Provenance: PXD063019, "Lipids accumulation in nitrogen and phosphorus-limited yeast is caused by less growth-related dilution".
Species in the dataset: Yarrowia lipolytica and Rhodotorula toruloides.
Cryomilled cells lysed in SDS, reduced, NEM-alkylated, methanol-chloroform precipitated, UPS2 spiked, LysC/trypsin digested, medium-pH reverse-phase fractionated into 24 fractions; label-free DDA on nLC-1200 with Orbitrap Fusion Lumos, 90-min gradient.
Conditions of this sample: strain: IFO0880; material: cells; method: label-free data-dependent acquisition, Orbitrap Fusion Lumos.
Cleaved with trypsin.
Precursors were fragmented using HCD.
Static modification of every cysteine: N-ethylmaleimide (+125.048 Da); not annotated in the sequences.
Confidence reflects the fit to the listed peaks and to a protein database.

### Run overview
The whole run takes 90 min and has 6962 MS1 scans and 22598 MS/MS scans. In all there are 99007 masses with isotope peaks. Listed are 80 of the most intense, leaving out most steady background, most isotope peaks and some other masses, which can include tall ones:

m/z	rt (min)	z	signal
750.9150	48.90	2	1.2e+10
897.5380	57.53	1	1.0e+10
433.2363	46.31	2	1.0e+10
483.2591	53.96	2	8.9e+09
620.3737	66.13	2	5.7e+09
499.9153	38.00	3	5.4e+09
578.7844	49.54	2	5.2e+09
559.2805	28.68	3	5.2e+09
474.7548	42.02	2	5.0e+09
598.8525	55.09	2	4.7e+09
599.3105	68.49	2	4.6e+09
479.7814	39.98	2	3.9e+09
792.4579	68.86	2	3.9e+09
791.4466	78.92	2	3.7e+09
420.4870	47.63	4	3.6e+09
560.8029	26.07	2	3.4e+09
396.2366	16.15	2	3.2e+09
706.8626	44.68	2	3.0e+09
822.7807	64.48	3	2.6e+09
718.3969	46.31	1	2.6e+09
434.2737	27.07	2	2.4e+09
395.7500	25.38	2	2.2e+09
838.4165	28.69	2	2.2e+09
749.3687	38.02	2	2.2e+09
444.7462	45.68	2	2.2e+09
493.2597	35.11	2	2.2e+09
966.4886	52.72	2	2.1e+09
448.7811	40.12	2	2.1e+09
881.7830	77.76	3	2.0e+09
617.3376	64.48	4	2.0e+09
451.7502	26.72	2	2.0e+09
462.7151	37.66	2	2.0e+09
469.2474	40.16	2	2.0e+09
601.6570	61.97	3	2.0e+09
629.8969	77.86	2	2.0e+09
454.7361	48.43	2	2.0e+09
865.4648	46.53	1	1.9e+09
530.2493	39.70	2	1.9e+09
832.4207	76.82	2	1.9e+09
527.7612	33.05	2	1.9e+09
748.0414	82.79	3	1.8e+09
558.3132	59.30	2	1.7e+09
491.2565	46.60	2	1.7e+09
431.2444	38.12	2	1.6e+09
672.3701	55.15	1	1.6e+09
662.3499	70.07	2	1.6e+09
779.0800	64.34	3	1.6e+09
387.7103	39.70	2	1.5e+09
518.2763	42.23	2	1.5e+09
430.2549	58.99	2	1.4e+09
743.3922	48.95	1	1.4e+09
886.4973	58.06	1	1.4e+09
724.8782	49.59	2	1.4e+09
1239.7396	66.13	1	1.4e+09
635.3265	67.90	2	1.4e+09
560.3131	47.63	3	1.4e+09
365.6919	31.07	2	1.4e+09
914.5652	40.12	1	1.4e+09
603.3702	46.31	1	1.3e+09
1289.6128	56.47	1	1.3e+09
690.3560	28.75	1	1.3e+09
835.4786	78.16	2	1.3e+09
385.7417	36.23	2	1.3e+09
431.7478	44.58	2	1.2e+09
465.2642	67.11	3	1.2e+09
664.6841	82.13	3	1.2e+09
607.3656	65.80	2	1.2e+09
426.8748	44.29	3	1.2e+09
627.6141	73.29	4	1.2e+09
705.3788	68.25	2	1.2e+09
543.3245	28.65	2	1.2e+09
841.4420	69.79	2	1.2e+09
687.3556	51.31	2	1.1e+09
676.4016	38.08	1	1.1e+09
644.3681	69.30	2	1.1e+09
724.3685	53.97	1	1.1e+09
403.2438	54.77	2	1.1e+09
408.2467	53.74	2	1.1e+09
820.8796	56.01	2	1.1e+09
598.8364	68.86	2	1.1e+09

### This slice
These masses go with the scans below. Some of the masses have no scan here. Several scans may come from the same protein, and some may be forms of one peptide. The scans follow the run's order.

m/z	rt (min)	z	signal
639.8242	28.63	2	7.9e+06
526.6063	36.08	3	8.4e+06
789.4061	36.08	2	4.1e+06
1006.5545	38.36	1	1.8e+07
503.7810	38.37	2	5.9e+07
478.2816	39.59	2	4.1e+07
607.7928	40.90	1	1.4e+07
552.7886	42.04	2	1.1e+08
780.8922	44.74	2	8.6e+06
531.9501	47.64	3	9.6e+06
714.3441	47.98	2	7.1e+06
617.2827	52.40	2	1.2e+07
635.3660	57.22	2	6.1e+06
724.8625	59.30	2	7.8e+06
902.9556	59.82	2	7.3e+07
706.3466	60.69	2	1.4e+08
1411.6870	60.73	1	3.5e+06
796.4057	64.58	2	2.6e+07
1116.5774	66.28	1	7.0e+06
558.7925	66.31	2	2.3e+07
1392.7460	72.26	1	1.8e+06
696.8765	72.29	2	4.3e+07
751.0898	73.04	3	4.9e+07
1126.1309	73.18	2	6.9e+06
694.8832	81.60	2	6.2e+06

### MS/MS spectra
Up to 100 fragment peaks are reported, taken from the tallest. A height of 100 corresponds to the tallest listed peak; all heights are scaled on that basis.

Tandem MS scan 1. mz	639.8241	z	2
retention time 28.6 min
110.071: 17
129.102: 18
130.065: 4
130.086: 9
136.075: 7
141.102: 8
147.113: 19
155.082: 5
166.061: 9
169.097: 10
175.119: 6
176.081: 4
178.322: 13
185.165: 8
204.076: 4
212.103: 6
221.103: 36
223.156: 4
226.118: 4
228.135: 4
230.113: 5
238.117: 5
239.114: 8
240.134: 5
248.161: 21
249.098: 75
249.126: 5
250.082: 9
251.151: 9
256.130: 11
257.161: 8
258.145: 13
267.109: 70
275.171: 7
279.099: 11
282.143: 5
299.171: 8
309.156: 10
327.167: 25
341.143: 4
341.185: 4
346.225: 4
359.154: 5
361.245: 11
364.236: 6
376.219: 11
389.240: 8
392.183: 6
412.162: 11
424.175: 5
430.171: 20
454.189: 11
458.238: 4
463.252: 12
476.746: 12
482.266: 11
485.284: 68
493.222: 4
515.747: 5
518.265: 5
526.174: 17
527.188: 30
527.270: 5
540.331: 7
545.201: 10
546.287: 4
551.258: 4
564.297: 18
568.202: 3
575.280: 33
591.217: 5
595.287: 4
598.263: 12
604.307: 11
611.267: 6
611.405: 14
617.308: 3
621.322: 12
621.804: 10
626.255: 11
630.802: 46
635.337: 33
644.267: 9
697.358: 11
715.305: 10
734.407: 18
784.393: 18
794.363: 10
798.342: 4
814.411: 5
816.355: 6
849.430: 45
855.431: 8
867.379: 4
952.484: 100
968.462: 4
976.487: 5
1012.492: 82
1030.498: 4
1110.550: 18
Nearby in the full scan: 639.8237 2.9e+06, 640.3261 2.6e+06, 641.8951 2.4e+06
Rank 1: APGTPASPDPNVR (very high)
Annotated peaks: 141.102 = a2+ | 169.097 = b2+ | 175.119 = y1+ | 226.118 = b3+ | 238.117 = int. PGT-H2O | 256.130 = int. PGT | 257.161 = y2-NH3+ | 299.171 = a4+ | 309.156 = b4-H2O+ | 327.167 = b4+ | 476.746 = y9++ | 485.284 = y4+ | 518.265 = y10-H2O++ | 527.270 = y10++ | 604.307 = y12++ | 697.358 = y6+ | 784.393 = y7+ | 794.363 = b9+ | 855.431 = y8+ | 952.484 = y9+ | 1110.550 = y11+

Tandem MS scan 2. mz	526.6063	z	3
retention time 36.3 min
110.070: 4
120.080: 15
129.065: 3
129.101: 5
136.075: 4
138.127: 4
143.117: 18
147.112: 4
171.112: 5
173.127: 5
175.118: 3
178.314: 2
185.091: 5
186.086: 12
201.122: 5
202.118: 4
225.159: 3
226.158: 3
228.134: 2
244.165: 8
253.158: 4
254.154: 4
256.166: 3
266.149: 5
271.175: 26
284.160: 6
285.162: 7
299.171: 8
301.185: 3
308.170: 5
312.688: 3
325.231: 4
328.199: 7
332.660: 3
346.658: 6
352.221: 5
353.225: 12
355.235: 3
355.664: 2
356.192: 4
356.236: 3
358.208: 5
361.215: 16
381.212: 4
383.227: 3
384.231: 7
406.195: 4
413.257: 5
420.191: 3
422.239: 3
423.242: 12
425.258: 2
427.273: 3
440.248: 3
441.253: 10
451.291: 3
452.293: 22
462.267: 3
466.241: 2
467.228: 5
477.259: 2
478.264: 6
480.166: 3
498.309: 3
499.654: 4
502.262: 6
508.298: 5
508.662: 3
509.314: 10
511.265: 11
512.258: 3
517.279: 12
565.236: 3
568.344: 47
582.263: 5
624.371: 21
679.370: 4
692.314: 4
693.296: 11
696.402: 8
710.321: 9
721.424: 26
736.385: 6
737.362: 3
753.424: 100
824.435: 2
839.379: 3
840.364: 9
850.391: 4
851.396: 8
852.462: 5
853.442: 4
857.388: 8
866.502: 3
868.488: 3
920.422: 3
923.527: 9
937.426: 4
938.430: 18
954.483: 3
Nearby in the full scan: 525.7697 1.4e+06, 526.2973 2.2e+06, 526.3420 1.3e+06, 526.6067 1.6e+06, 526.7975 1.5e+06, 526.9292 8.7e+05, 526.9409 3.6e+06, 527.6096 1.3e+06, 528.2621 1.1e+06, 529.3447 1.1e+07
Rank 1: QTSHAGQFPPPSVPK (high)
Annotated peaks: 110.070 = immonium H | 120.080 = immonium F | 129.101 = y1-H2O+ | 147.112 = y1+ | 202.118 = a2+ | 244.165 = y2+ | 266.149 = int. PSV-H2O | 284.160 = int. PSV | 312.688 = y6++ | 346.658 = b7-H2O++ | 355.664 = b7++ | 361.215 = y7++ | 381.212 = int. PPSV | 420.191 = b8-H2O++ | 478.264 = int. PPPSV | 565.236 = b6-NH3+ | 582.263 = b6+ | 624.371 = y6+ | 692.314 = b7-H2O+ | 693.296 = b7-NH3+ | 710.321 = b7+ | 721.424 = y7+ | 839.379 = b8-H2O+ | 840.364 = b8-NH3+ | 857.388 = b8+ | 868.488 = y8+

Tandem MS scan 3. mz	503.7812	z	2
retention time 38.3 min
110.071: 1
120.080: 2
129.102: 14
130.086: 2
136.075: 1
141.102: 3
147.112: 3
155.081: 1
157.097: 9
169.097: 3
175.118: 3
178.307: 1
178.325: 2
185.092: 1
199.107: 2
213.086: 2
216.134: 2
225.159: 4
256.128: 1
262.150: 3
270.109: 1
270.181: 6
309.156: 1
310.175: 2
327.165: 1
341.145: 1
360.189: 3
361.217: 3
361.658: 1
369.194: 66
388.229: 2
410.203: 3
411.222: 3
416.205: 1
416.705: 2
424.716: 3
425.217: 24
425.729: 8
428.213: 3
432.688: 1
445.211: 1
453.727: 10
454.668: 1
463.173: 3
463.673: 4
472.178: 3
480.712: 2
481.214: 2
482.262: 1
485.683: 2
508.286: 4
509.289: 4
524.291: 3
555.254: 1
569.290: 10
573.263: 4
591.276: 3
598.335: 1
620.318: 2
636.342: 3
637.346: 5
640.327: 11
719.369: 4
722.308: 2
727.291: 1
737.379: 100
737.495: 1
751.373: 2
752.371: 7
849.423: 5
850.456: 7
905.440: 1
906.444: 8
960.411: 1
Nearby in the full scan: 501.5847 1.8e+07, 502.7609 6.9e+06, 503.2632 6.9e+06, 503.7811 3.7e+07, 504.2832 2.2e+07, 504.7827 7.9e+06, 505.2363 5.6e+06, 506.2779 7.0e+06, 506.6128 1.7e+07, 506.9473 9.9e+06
Rank 1: GVIPASATYK (very high)
Annotated peaks: 129.102 = a2+ | 130.086 = y1-NH3+ | 136.075 = immonium Y | 141.102 = int. PA-CO | 147.112 = y1+ | 157.097 = b2+ | 169.097 = int. PA | 256.128 = int. PAS | 270.181 = b3+ | 310.175 = y2+ | 327.165 = int. PASA | 360.189 = y7-H2O++ | 369.194 = y7++ | 411.222 = y3+ | 428.213 = int. PASAT | 482.262 = y4+ | 569.290 = y5+ | 591.276 = int. PASATY | 640.327 = y6+ | 719.369 = y7-H2O+ | 737.379 = y7+ | 850.456 = y8+
Further peaks fit a co-eluting peptide: VGPDQFVSR (2+, m/z 502.76): 175.118 = y1+ | 262.150 = y2+ | 361.217 = y3+ | 508.286 = y4+ | 636.342 = y5+ | 751.373 = y6+ | 905.440 = y8+

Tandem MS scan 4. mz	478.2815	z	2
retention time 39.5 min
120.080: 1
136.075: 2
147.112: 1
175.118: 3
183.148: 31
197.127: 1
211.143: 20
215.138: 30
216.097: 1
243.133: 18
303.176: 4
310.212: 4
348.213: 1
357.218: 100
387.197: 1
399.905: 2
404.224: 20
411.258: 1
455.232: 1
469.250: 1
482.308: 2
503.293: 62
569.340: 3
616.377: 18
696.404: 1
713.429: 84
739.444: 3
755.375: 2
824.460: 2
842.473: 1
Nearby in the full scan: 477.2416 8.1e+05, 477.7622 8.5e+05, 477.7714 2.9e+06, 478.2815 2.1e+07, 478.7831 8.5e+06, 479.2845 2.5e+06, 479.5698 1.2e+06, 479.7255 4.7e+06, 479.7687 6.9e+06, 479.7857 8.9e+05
Rank 1: LEPIVTGAR (very high)
Annotated peaks: 175.118 = y1+ | 183.148 = int. PI-CO | 211.143 = int. PI | 215.138 = a2+ | 243.133 = b2+ | 303.176 = y3+ | 310.212 = int. PIV | 348.213 = y7-H2O++ | 357.218 = y7++ | 387.197 = y4-NH3+ | 404.224 = y4+ | 411.258 = int. PIVT | 503.293 = y5+ | 616.377 = y6+ | 696.404 = y7-NH3+ | 713.429 = y7+ | 824.460 = y8-H2O+ | 842.473 = y8+

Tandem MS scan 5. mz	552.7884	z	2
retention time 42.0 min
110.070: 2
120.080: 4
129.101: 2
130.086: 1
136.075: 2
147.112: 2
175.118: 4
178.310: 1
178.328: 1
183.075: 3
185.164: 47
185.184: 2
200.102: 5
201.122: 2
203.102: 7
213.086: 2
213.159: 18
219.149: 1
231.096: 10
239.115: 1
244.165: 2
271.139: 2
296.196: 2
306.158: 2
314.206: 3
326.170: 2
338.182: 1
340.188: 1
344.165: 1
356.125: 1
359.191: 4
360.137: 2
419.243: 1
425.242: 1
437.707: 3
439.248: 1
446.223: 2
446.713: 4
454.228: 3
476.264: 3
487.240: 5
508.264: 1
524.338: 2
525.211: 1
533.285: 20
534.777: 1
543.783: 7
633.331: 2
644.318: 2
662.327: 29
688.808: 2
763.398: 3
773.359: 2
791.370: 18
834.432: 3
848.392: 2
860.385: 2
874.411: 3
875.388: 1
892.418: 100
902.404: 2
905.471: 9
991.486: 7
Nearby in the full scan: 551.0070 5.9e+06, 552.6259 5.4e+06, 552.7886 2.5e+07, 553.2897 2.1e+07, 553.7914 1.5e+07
Rank 1: LVTEEGGLMR (very high)
Annotated peaks: 175.118 = y1+ | 185.164 = a2+ | 201.122 = int. VT | 203.102 = int. TE-CO | 213.086 = int. TE-H2O | 213.159 = b2+ | 231.096 = int. TE | 296.196 = b3-H2O+ | 306.158 = y2+ | 314.206 = b3+ | 360.137 = int. TEE | 419.243 = y3+ | 425.242 = b4-H2O+ | 437.707 = y8-H2O++ | 446.713 = y8++ | 476.264 = y4+ | 487.240 = y9-H2O++ | 533.285 = y5+ | 543.783 = parent-H2O++ | 644.318 = y6-H2O+ | 662.327 = y6+ | 773.359 = y7-H2O+ | 791.370 = y7+ | 874.411 = y8-H2O+ | 875.388 = y8-NH3+ | 892.418 = y8+ | 991.486 = y9+

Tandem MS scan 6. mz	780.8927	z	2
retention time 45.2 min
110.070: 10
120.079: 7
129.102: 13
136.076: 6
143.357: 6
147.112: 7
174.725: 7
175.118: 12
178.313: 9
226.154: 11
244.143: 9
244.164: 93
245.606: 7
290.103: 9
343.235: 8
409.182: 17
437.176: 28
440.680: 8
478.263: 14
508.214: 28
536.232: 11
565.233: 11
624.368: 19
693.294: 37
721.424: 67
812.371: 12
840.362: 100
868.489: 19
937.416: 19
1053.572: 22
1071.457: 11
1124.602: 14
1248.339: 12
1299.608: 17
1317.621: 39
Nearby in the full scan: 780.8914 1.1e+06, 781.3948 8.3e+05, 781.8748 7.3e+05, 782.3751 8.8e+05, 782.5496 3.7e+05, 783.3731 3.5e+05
Compared with scan 2, the neutral mass is about 17.03 Da lighter. The peaks in common include scan 2's y1+, y2+, y6+, y7+ and y8+. Shifted by that mass: that scan's b6+ to 565.233, b7+ to 693.294, b8+ to 840.362.
Rank 1: [-17.0265]-QTSHAGQFPPPSVPK (very high)
Annotated peaks: 110.070 = immonium H | 120.079 = immonium F | 129.102 = y1-H2O+ | 147.112 = y1+ | 226.154 = y2-H2O+ | 244.164 = y2+ | 343.235 = y3+ | 409.182 = a4+ | 437.176 = b4+ | 478.263 = int. PPPSV | 508.214 = b5+ | 565.233 = b6+ | 624.368 = y6+ | 693.294 = b7+ | 721.424 = y7+ | 812.371 = a8+ | 840.362 = b8+ | 868.489 = y8+ | 937.416 = b9+ | 1053.572 = y10+ | 1124.602 = y11+ | 1299.608 = b13-H2O+ | 1317.621 = b13+

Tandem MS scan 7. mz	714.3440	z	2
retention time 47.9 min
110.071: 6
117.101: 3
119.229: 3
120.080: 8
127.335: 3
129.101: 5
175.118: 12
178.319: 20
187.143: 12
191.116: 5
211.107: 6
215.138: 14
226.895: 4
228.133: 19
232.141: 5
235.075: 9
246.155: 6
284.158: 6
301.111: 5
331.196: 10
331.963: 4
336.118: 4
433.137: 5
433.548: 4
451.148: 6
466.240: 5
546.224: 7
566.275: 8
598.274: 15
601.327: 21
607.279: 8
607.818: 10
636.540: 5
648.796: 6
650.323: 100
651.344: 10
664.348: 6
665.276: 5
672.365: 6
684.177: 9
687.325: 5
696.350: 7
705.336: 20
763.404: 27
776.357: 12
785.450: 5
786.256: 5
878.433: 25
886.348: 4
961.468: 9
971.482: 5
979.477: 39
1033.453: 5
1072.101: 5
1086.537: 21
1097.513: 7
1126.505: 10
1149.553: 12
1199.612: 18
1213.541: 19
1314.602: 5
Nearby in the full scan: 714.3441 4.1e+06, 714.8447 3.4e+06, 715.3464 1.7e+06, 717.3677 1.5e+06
Rank 1: ITSM[+15.9949]TDLPSSFGR (very high)
Annotated peaks: 120.080 = immonium F | 175.118 = y1+ | 187.143 = a2+ | 215.138 = b2+ | 232.141 = y2+ | 235.075 = int. SM[+15.9949] | 284.158 = b3-H2O+ | 451.148 = int. SM[+15.9949]TD | 466.240 = y4+ | 598.274 = y11-H2O++ | 607.279 = y11++ | 648.796 = y12-H2O++ | 650.323 = y6+ | 665.276 = b6+ | 705.336 = parent-H2O++ | 763.404 = y7+ | 878.433 = y8+ | 961.468 = y9-H2O+ | 979.477 = y9+ | 1126.505 = y10+ | 1149.553 = y11-CH4SO+ | 1213.541 = y11+ | 1314.602 = y12+

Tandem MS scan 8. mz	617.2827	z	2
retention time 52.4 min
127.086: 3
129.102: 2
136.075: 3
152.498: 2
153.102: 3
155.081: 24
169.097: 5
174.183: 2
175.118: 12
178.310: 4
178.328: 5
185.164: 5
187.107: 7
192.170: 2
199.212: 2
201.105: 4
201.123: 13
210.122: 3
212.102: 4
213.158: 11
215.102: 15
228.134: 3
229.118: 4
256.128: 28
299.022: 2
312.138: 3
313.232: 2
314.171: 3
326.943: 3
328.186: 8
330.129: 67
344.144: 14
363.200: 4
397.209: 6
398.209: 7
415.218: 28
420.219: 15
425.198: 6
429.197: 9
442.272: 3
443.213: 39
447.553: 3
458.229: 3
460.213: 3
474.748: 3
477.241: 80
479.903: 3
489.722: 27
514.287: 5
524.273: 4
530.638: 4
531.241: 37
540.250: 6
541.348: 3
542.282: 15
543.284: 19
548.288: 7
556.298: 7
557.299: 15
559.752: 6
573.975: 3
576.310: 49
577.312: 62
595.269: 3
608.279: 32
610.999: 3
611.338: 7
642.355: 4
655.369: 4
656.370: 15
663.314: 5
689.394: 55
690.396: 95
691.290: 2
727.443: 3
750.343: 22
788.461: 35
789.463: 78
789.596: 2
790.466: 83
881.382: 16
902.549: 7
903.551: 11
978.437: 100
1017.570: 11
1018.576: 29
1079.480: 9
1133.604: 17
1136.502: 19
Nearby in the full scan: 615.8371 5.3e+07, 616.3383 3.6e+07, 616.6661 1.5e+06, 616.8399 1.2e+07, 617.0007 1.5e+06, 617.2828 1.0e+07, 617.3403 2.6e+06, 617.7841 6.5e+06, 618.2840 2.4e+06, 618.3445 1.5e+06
Rank 1: PGTPMSDMLER (very high)
Annotated peaks: 127.086 = a2+ | 155.081 = b2+ | 175.118 = y1+ | 228.134 = a3+ | 256.128 = b3+ | 489.722 = y8++ | 531.241 = y9-H2O++ | 540.250 = y9++ | 548.288 = y4+ | 559.752 = y10-H2O++ | 608.279 = parent-H2O++ | 663.314 = y5+ | 750.343 = y6+ | 881.382 = y7+ | 978.437 = y8+ | 1079.480 = y9+ | 1136.502 = y10+

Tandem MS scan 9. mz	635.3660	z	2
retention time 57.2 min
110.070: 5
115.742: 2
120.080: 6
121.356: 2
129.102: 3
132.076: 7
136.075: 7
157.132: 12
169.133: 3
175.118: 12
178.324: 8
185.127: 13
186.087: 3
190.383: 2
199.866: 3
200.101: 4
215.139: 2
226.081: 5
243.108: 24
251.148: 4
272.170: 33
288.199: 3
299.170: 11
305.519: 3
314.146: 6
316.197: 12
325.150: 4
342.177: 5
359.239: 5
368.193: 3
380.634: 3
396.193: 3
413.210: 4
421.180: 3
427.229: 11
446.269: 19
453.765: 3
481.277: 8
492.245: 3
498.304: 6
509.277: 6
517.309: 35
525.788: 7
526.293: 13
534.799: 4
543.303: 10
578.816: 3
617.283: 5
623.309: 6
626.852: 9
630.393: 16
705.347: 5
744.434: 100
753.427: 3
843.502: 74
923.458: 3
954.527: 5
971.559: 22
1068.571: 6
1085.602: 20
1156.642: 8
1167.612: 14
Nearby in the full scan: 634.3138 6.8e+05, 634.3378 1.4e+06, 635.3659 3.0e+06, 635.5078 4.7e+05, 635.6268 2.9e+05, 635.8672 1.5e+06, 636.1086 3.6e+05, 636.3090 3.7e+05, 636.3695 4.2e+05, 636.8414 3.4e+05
Rank 1: LANQVNLASALR (very high)
Annotated peaks: 157.132 = a2+ | 175.118 = y1+ | 185.127 = b2+ | 186.087 = int. AN | 243.108 = int. NQ | 288.199 = y2+ | 299.170 = b3+ | 314.146 = int. ANQ | 342.177 = int. NQV | 359.239 = y3+ | 413.210 = int. ANQV | 427.229 = b4+ | 446.269 = y4+ | 498.304 = a5+ | 509.277 = b5-NH3+ | 517.309 = y5+ | 526.293 = b5+ | 534.799 = y10-NH3++ | 543.303 = y10++ | 578.816 = y11++ | 623.309 = b6-NH3+ | 626.852 = parent-NH3++ | 630.393 = y6+ | 744.434 = y7+ | 753.427 = b7+ | 843.502 = y8+ | 954.527 = y9-NH3+ | 971.559 = y9+ | 1068.571 = y10-NH3+ | 1085.602 = y10+ | 1156.642 = y11+

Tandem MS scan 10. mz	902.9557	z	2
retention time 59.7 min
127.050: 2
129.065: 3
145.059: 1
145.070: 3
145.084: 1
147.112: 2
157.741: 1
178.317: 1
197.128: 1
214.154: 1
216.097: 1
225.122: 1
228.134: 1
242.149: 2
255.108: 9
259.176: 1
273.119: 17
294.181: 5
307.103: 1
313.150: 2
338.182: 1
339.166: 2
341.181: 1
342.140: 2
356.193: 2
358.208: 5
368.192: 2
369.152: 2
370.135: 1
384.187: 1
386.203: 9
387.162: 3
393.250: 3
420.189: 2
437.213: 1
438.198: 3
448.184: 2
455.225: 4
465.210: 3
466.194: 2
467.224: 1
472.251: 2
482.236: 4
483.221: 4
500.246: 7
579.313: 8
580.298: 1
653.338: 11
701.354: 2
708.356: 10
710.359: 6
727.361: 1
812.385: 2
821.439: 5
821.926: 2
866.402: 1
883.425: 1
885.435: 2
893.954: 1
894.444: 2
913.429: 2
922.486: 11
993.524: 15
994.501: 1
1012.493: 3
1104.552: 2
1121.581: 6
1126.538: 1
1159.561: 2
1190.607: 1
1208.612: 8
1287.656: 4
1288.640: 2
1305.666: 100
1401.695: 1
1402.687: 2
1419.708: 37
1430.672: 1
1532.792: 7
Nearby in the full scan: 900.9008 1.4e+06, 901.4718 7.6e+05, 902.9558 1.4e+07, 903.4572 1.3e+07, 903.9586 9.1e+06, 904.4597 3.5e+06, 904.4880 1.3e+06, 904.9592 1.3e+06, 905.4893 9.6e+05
Rank 1: GSQINPSQATIEGEVFK (very high)
Annotated peaks: 127.050 = b2-H2O+ | 145.059 = b2+ | 147.112 = y1+ | 214.154 = int. QI-CO | 216.097 = int. SQ | 228.134 = int. IN | 242.149 = int. QI | 255.108 = b3-H2O+ | 273.119 = b3+ | 294.181 = y2+ | 313.150 = int. PSQ | 356.193 = int. QIN | 358.208 = a4+ | 368.192 = b4-H2O+ | 384.187 = int. PSQA | 386.203 = b4+ | 393.250 = y3+ | 472.251 = a5+ | 482.236 = b5-H2O+ | 483.221 = b5-NH3+ | 500.246 = b5+ | 579.313 = y5+ | 653.338 = y12++ | 701.354 = y13-H2O++ | 708.356 = y6+ | 710.359 = y13++ | 812.385 = b8+ | 821.439 = y7+ | 821.926 = y15-H2O++ | 866.402 = b9-NH3+ | 883.425 = b9+ | 893.954 = parent-H2O++ | 894.444 = parent-NH3++ | 922.486 = y8+ | 993.524 = y9+ | 1104.552 = y10-NH3+ | 1121.581 = y10+ | 1190.607 = y11-H2O+ | 1208.612 = y11+ | 1287.656 = y12-H2O+ | 1288.640 = y12-NH3+ | 1305.666 = y12+ | 1401.695 = y13-H2O+ | 1402.687 = y13-NH3+ | 1419.708 = y13+ | 1532.792 = y14+

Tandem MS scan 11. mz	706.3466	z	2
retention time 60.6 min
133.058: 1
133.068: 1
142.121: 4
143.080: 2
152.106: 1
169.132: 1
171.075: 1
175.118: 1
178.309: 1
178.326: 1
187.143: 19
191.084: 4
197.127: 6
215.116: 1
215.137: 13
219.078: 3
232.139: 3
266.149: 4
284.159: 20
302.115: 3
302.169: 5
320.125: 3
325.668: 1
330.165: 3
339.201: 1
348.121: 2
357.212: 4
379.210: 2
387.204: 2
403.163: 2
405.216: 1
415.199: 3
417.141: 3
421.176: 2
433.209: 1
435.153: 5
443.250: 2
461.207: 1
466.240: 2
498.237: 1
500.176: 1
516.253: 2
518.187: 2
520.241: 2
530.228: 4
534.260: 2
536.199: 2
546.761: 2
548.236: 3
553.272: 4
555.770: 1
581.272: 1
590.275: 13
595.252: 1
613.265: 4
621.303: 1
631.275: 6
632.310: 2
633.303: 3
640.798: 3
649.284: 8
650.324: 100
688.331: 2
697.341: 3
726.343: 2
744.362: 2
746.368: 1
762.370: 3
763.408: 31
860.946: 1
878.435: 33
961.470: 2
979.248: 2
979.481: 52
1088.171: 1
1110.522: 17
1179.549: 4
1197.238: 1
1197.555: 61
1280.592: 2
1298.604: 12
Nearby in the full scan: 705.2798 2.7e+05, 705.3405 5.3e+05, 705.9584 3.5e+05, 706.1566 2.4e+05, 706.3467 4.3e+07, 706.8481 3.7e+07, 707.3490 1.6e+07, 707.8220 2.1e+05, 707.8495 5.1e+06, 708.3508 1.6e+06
Compared with scan 7, the neutral mass is about 15.99 Da lighter. Shared peaks include scan 7's b2+, y1+, y2+, y4+, y6+, y7+, y8+ and y9+. Moved by the same mass: that scan's b6+ to 649.284, y10+ to 1110.522, y11+ to 1197.555, y12+ to 1298.604.
Rank 1: ITSMTDLPSSFGR (very high)
Annotated peaks: 175.118 = y1+ | 187.143 = a2+ | 191.084 = int. SM-CO | 197.127 = b2-H2O+ | 215.116 = y2-NH3+ | 215.137 = b2+ | 219.078 = int. SM | 232.139 = y2+ | 284.159 = b3-H2O+ | 302.115 = int. TSM-H2O | 302.169 = b3+ | 320.125 = int. TSM | 325.668 = y6++ | 330.165 = int. TDL | 348.121 = int. MTD | 379.210 = y3+ | 405.216 = a4+ | 415.199 = b4-H2O+ | 421.176 = int. TSMT | 433.209 = b4+ | 435.153 = int. SMTD | 461.207 = int. MTDL | 466.240 = y4+ | 516.253 = b5-H2O+ | 534.260 = b5+ | 546.761 = y10-H2O++ | 553.272 = y5+ | 555.770 = y10++ | 590.275 = y11-H2O++ | 631.275 = b6-H2O+ | 632.310 = y6-H2O+ | 633.303 = y6-NH3+ | 640.798 = y12-H2O++ | 649.284 = b6+ | 650.324 = y6+ | 697.341 = parent-H2O++ | 744.362 = b7-H2O+ | 762.370 = b7+ | 763.408 = y7+ | 878.435 = y8+ | 961.470 = y9-H2O+ | 979.481 = y9+ | 1110.522 = y10+ | 1179.549 = y11-H2O+ | 1197.555 = y11+ | 1280.592 = y12-H2O+ | 1298.604 = y12+

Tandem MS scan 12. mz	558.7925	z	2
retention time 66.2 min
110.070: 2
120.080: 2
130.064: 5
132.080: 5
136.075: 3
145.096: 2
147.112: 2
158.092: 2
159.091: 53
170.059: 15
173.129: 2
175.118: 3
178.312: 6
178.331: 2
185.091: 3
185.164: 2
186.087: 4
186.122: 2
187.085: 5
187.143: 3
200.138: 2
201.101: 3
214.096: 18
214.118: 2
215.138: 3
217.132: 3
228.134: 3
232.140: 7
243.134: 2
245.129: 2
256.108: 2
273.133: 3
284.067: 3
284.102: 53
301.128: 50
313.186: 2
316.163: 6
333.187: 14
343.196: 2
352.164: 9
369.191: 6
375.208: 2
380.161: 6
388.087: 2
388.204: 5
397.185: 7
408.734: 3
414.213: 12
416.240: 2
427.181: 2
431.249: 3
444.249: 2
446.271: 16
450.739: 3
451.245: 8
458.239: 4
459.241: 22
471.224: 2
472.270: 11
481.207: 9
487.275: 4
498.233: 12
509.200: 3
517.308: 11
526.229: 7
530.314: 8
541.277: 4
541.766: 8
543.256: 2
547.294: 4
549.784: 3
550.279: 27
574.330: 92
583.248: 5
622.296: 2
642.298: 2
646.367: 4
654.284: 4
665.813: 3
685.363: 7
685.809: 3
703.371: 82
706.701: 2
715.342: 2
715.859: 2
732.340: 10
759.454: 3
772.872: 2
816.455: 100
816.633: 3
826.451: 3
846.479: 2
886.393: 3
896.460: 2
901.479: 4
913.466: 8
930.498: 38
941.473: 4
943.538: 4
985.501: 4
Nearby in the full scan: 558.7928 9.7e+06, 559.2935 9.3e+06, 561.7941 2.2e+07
Rank 1: WNLEGALTGR (very high)
Annotated peaks: 158.092 = y1-NH3+ | 159.091 = immonium W | 175.118 = y1+ | 187.143 = int. LT-CO | 200.138 = int. NL-CO | 215.138 = int. LT | 228.134 = int. NL | 232.140 = y2+ | 243.134 = int. LE | 273.133 = a2+ | 284.102 = b2-NH3+ | 301.128 = b2+ | 316.163 = y3-NH3+ | 333.187 = y3+ | 343.196 = int. GALT | 397.185 = b3-NH3+ | 408.734 = y8++ | 414.213 = b3+ | 446.271 = y4+ | 517.308 = y5+ | 526.229 = b4-NH3+ | 543.256 = b4+ | 549.784 = parent-H2O++ | 550.279 = parent-NH3++ | 574.330 = y6+ | 583.248 = b5-NH3+ | 654.284 = b6-NH3+ | 685.363 = y7-H2O+ | 703.371 = y7+ | 816.455 = y8+ | 913.466 = y9-NH3+ | 930.498 = y9+

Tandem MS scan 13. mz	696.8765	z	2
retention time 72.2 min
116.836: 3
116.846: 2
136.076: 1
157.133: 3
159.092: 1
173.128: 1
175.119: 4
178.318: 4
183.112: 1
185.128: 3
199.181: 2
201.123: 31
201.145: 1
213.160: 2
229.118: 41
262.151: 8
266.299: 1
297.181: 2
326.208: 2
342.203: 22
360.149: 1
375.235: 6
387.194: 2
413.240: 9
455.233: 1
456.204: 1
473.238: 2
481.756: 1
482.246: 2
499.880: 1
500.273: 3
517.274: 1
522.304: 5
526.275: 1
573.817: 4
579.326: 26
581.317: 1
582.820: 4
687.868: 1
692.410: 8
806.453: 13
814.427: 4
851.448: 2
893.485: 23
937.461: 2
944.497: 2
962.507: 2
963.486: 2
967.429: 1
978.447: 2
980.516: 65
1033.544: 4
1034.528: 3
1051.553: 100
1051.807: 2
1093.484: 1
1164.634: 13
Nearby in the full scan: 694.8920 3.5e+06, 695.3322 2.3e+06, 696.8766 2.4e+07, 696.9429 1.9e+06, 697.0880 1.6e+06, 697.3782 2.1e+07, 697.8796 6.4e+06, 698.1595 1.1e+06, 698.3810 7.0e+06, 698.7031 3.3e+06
Rank 1: DLIASSNIGFISR (very high)
Annotated peaks: 157.133 = int. IA-CO | 175.119 = y1+ | 185.128 = int. IA | 201.123 = a2+ | 229.118 = b2+ | 262.151 = y2+ | 342.203 = b3+ | 360.149 = int. ASSN | 375.235 = y3+ | 413.240 = b4+ | 481.756 = y9-H2O++ | 482.246 = y9-NH3++ | 500.273 = b5+ | 517.274 = y10-H2O++ | 522.304 = y4+ | 526.275 = y10++ | 573.817 = y11-H2O++ | 579.326 = y5+ | 582.820 = y11++ | 687.868 = parent-H2O++ | 692.410 = y6+ | 806.453 = y7+ | 814.427 = b8+ | 893.485 = y8+ | 962.507 = y9-H2O+ | 963.486 = y9-NH3+ | 980.516 = y9+ | 1033.544 = y10-H2O+ | 1034.528 = y10-NH3+ | 1051.553 = y10+ | 1164.634 = y11+

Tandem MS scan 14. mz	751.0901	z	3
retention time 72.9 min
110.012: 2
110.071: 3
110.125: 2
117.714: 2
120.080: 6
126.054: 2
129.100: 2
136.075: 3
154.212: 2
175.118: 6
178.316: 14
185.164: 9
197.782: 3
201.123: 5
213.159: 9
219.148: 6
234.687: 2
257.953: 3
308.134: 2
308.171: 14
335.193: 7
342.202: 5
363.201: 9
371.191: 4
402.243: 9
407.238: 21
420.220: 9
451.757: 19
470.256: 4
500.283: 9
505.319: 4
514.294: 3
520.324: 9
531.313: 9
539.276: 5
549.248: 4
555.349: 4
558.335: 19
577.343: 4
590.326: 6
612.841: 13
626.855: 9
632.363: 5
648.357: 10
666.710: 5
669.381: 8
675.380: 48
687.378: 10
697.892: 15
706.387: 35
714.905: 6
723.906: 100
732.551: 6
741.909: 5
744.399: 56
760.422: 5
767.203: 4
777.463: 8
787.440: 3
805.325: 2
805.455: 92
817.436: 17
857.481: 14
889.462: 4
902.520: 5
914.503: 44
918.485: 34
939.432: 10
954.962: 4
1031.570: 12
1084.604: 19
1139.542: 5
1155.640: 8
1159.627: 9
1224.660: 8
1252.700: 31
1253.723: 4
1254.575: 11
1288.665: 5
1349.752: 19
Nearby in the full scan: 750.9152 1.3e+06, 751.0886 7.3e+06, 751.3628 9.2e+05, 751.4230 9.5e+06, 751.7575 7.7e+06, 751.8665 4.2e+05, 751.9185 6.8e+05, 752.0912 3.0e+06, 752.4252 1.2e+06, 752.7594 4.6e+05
Rank 1: AVHVIGEVPPPAGLGLGEGVGGIR (very high)
Annotated peaks: 110.071 = immonium H | 175.118 = y1+ | 185.164 = int. VI-CO | 213.159 = int. VI | 308.171 = b3+ | 363.201 = int. PPPA | 402.243 = y4+ | 407.238 = b4+ | 451.757 = b9++ | 500.283 = b10++ | 514.294 = y11++ | 520.324 = b5+ | 558.335 = y6+ | 577.343 = b6+ | 612.841 = b13++ | 626.855 = y14++ | 669.381 = b14++ | 675.380 = y15++ | 687.378 = y7+ | 697.892 = b15++ | 706.387 = b7+ | 714.905 = y16-H2O++ | 723.906 = y16++ | 744.399 = y8+ | 777.463 = a8+ | 787.440 = b8-H2O+ | 805.455 = b8+ | 857.481 = y9+ | 914.503 = y10+ | 1084.604 = y12+ | 1155.640 = y13+ | 1224.660 = b13+ | 1252.700 = y14+ | 1349.752 = y15+

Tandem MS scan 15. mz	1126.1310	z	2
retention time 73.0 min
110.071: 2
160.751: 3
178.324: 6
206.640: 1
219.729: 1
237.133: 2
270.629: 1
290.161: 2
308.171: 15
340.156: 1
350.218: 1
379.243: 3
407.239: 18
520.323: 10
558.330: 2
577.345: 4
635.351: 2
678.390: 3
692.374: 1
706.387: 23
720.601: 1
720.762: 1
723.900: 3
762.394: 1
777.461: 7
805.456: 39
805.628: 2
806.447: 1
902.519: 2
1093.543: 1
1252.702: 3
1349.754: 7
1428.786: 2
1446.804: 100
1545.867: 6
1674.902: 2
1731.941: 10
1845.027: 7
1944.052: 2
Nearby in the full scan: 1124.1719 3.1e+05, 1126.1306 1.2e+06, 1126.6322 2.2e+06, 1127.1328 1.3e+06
Same neutral mass as scan 14, in a different charge state and at about the same time. The peaks in common include that scan's b5+, b6+, b7+, b8+, y6+, y14+, y15+ and y16++.
Rank 1: AVHVIGEVPPPAGLGLGEGVGGIR (high)
Annotated peaks: 110.071 = immonium H | 237.133 = int. VH | 290.161 = b3-H2O+ | 308.171 = b3+ | 350.218 = int. HVI | 379.243 = a4+ | 407.239 = b4+ | 520.323 = b5+ | 558.330 = y6+ | 577.345 = b6+ | 678.390 = a7+ | 706.387 = b7+ | 723.900 = y16++ | 777.461 = a8+ | 805.456 = b8+ | 902.519 = b9+ | 1252.702 = y14+ | 1349.754 = y15+ | 1428.786 = y16-H2O+ | 1446.804 = y16+ | 1545.867 = y17+ | 1674.902 = y18+ | 1731.941 = y19+ | 1845.027 = y20+

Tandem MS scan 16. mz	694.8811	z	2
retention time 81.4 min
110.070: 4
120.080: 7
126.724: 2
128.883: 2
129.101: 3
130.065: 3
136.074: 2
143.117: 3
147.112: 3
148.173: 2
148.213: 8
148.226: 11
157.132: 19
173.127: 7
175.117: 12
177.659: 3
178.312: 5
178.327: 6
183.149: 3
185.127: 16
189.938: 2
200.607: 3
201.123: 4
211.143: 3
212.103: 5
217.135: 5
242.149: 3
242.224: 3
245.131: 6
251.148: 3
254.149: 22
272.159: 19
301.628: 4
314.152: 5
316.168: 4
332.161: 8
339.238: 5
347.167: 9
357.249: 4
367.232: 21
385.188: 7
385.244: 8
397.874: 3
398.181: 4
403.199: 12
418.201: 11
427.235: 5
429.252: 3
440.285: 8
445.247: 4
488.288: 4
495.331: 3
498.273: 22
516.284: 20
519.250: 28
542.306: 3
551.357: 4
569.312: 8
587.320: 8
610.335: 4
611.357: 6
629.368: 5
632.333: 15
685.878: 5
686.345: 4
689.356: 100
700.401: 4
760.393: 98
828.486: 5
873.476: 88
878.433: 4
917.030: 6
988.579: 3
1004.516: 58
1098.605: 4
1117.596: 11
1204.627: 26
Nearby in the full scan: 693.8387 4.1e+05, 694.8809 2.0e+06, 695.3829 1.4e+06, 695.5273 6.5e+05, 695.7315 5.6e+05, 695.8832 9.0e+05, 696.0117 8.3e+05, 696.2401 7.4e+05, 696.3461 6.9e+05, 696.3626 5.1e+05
Rank 1: ALSLMLAGLTAGDR (very high)
Annotated peaks: 157.132 = a2+ | 173.127 = int. LS-CO | 175.117 = y1+ | 185.127 = b2+ | 201.123 = int. LS | 217.135 = int. LM-CO | 242.149 = int. LAG | 245.131 = int. LM | 254.149 = b3-H2O+ | 272.159 = b3+ | 314.152 = int. SLM-H2O | 316.168 = int. MLA | 332.161 = int. SLM | 347.167 = y3+ | 357.249 = a4+ | 367.232 = b4-H2O+ | 385.244 = b4+ | 418.201 = y4+ | 429.252 = int. LMLA | 445.247 = int. LSLM | 488.288 = a5+ | 498.273 = b5-H2O+ | 516.284 = b5+ | 519.250 = y5+ | 611.357 = b6-H2O+ | 629.368 = b6+ | 632.333 = y6+ | 685.878 = parent-H2O++ | 689.356 = y7+ | 700.401 = b7+ | 760.393 = y8+ | 873.476 = y9+ | 1004.516 = y10+ | 1117.596 = y11+ | 1204.627 = y12+

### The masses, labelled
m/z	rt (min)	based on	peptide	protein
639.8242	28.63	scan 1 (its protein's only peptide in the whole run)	APGTPASPDPNVR	Nucleotide-sugar transporter-domain containing protein (A0A2T0A7G2) (rests on one peptide)
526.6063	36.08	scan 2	QTSHAGQFPPPSVPK	Phosphatidate cytidylyltransferase, mitochondrial (A0A0K3CN70)
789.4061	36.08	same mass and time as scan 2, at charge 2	QTSHAGQFPPPSVPK	Phosphatidate cytidylyltransferase, mitochondrial (A0A0K3CN70)
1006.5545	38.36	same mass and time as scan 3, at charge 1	GVIPASATYK	tRNA pseudouridine synthase 1 (A0A0K3CKG4)
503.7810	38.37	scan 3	GVIPASATYK	tRNA pseudouridine synthase 1 (A0A0K3CKG4)
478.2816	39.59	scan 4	LEPIVTGAR	Cryptic loci regulator 2 N-terminal domain-containing protein (A0A0K3CAM8)
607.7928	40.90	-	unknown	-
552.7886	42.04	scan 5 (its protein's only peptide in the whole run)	LVTEEGGLMR	Uncharacterized protein (A0A0K3C6C7) (rests on one peptide)
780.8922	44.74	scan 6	[-17.0265]-QTSHAGQFPPPSVPK	Phosphatidate cytidylyltransferase, mitochondrial (A0A0K3CN70)
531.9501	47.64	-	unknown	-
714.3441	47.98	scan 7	ITSM[+15.9949]TDLPSSFGR	Phosphatidate cytidylyltransferase, mitochondrial (A0A0K3CN70)
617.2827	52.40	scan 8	PGTPMSDMLER	tRNA pseudouridine synthase 1 (A0A0K3CKG4)
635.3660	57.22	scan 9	LANQVNLASALR	Phosphatidate cytidylyltransferase, mitochondrial (A0A0K3CN70)
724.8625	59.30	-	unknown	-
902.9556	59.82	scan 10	GSQINPSQATIEGEVFK	tRNA pseudouridine synthase 1 (A0A0K3CKG4)
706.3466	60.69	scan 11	ITSMTDLPSSFGR	Phosphatidate cytidylyltransferase, mitochondrial (A0A0K3CN70)
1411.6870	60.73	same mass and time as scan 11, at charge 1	ITSMTDLPSSFGR	Phosphatidate cytidylyltransferase, mitochondrial (A0A0K3CN70)
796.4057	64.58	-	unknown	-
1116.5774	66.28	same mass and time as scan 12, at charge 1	WNLEGALTGR	Phosphatidate cytidylyltransferase, mitochondrial (A0A0K3CN70)
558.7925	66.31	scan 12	WNLEGALTGR	Phosphatidate cytidylyltransferase, mitochondrial (A0A0K3CN70)
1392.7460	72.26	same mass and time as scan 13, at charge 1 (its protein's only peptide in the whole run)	DLIASSNIGFISR	BY PROTMAP: gi|472585733|gb|EMS23284.1| ribosomal protein L1 superfamily protein [Rhodosporidium toruloides NP11] gi|647400578|emb|CDR46175.1| RHTO0S12e01244g1_1 [Rhodosporidium toruloides] (A0A0K3CQR5) (rests on one peptide)
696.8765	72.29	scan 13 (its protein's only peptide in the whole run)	DLIASSNIGFISR	BY PROTMAP: gi|472585733|gb|EMS23284.1| ribosomal protein L1 superfamily protein [Rhodosporidium toruloides NP11] gi|647400578|emb|CDR46175.1| RHTO0S12e01244g1_1 [Rhodosporidium toruloides] (A0A0K3CQR5) (rests on one peptide)
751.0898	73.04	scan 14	AVHVIGEVPPPAGLGLGEGVGGIR	Phosphatidate cytidylyltransferase, mitochondrial (A0A0K3CN70)
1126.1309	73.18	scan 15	AVHVIGEVPPPAGLGLGEGVGGIR	Phosphatidate cytidylyltransferase, mitochondrial (A0A0K3CN70)
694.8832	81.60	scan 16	ALSLMLAGLTAGDR	Cryptic loci regulator 2 N-terminal domain-containing protein (A0A0K3CAM8)

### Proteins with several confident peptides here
- Scans 2, 6, 7, 9, 11, 12, 14 and 15: 5 peptides of Phosphatidate cytidylyltransferase, mitochondrial (FGENESH: predicted gene_15.221, A0A0K3CN70). These scans cover residues 52-66, 121-133, 284-295, 359-382 and 416-425 of its 524 residues.
- Scans 3, 8 and 10: 3 peptides of tRNA pseudouridine synthase 1 (FGENESH: predicted gene_9.132, A0A0K3CKG4). These scans cover residues 165-181, 285-295 and 551-560 of its 594 residues.
- Scans 4 and 16: 2 peptides of Cryptic loci regulator 2 N-terminal domain-containing protein (FGENESH: predicted gene_3.245, A0A0K3CAM8). These scans cover residues 576-584 and 727-740 of its 816 residues.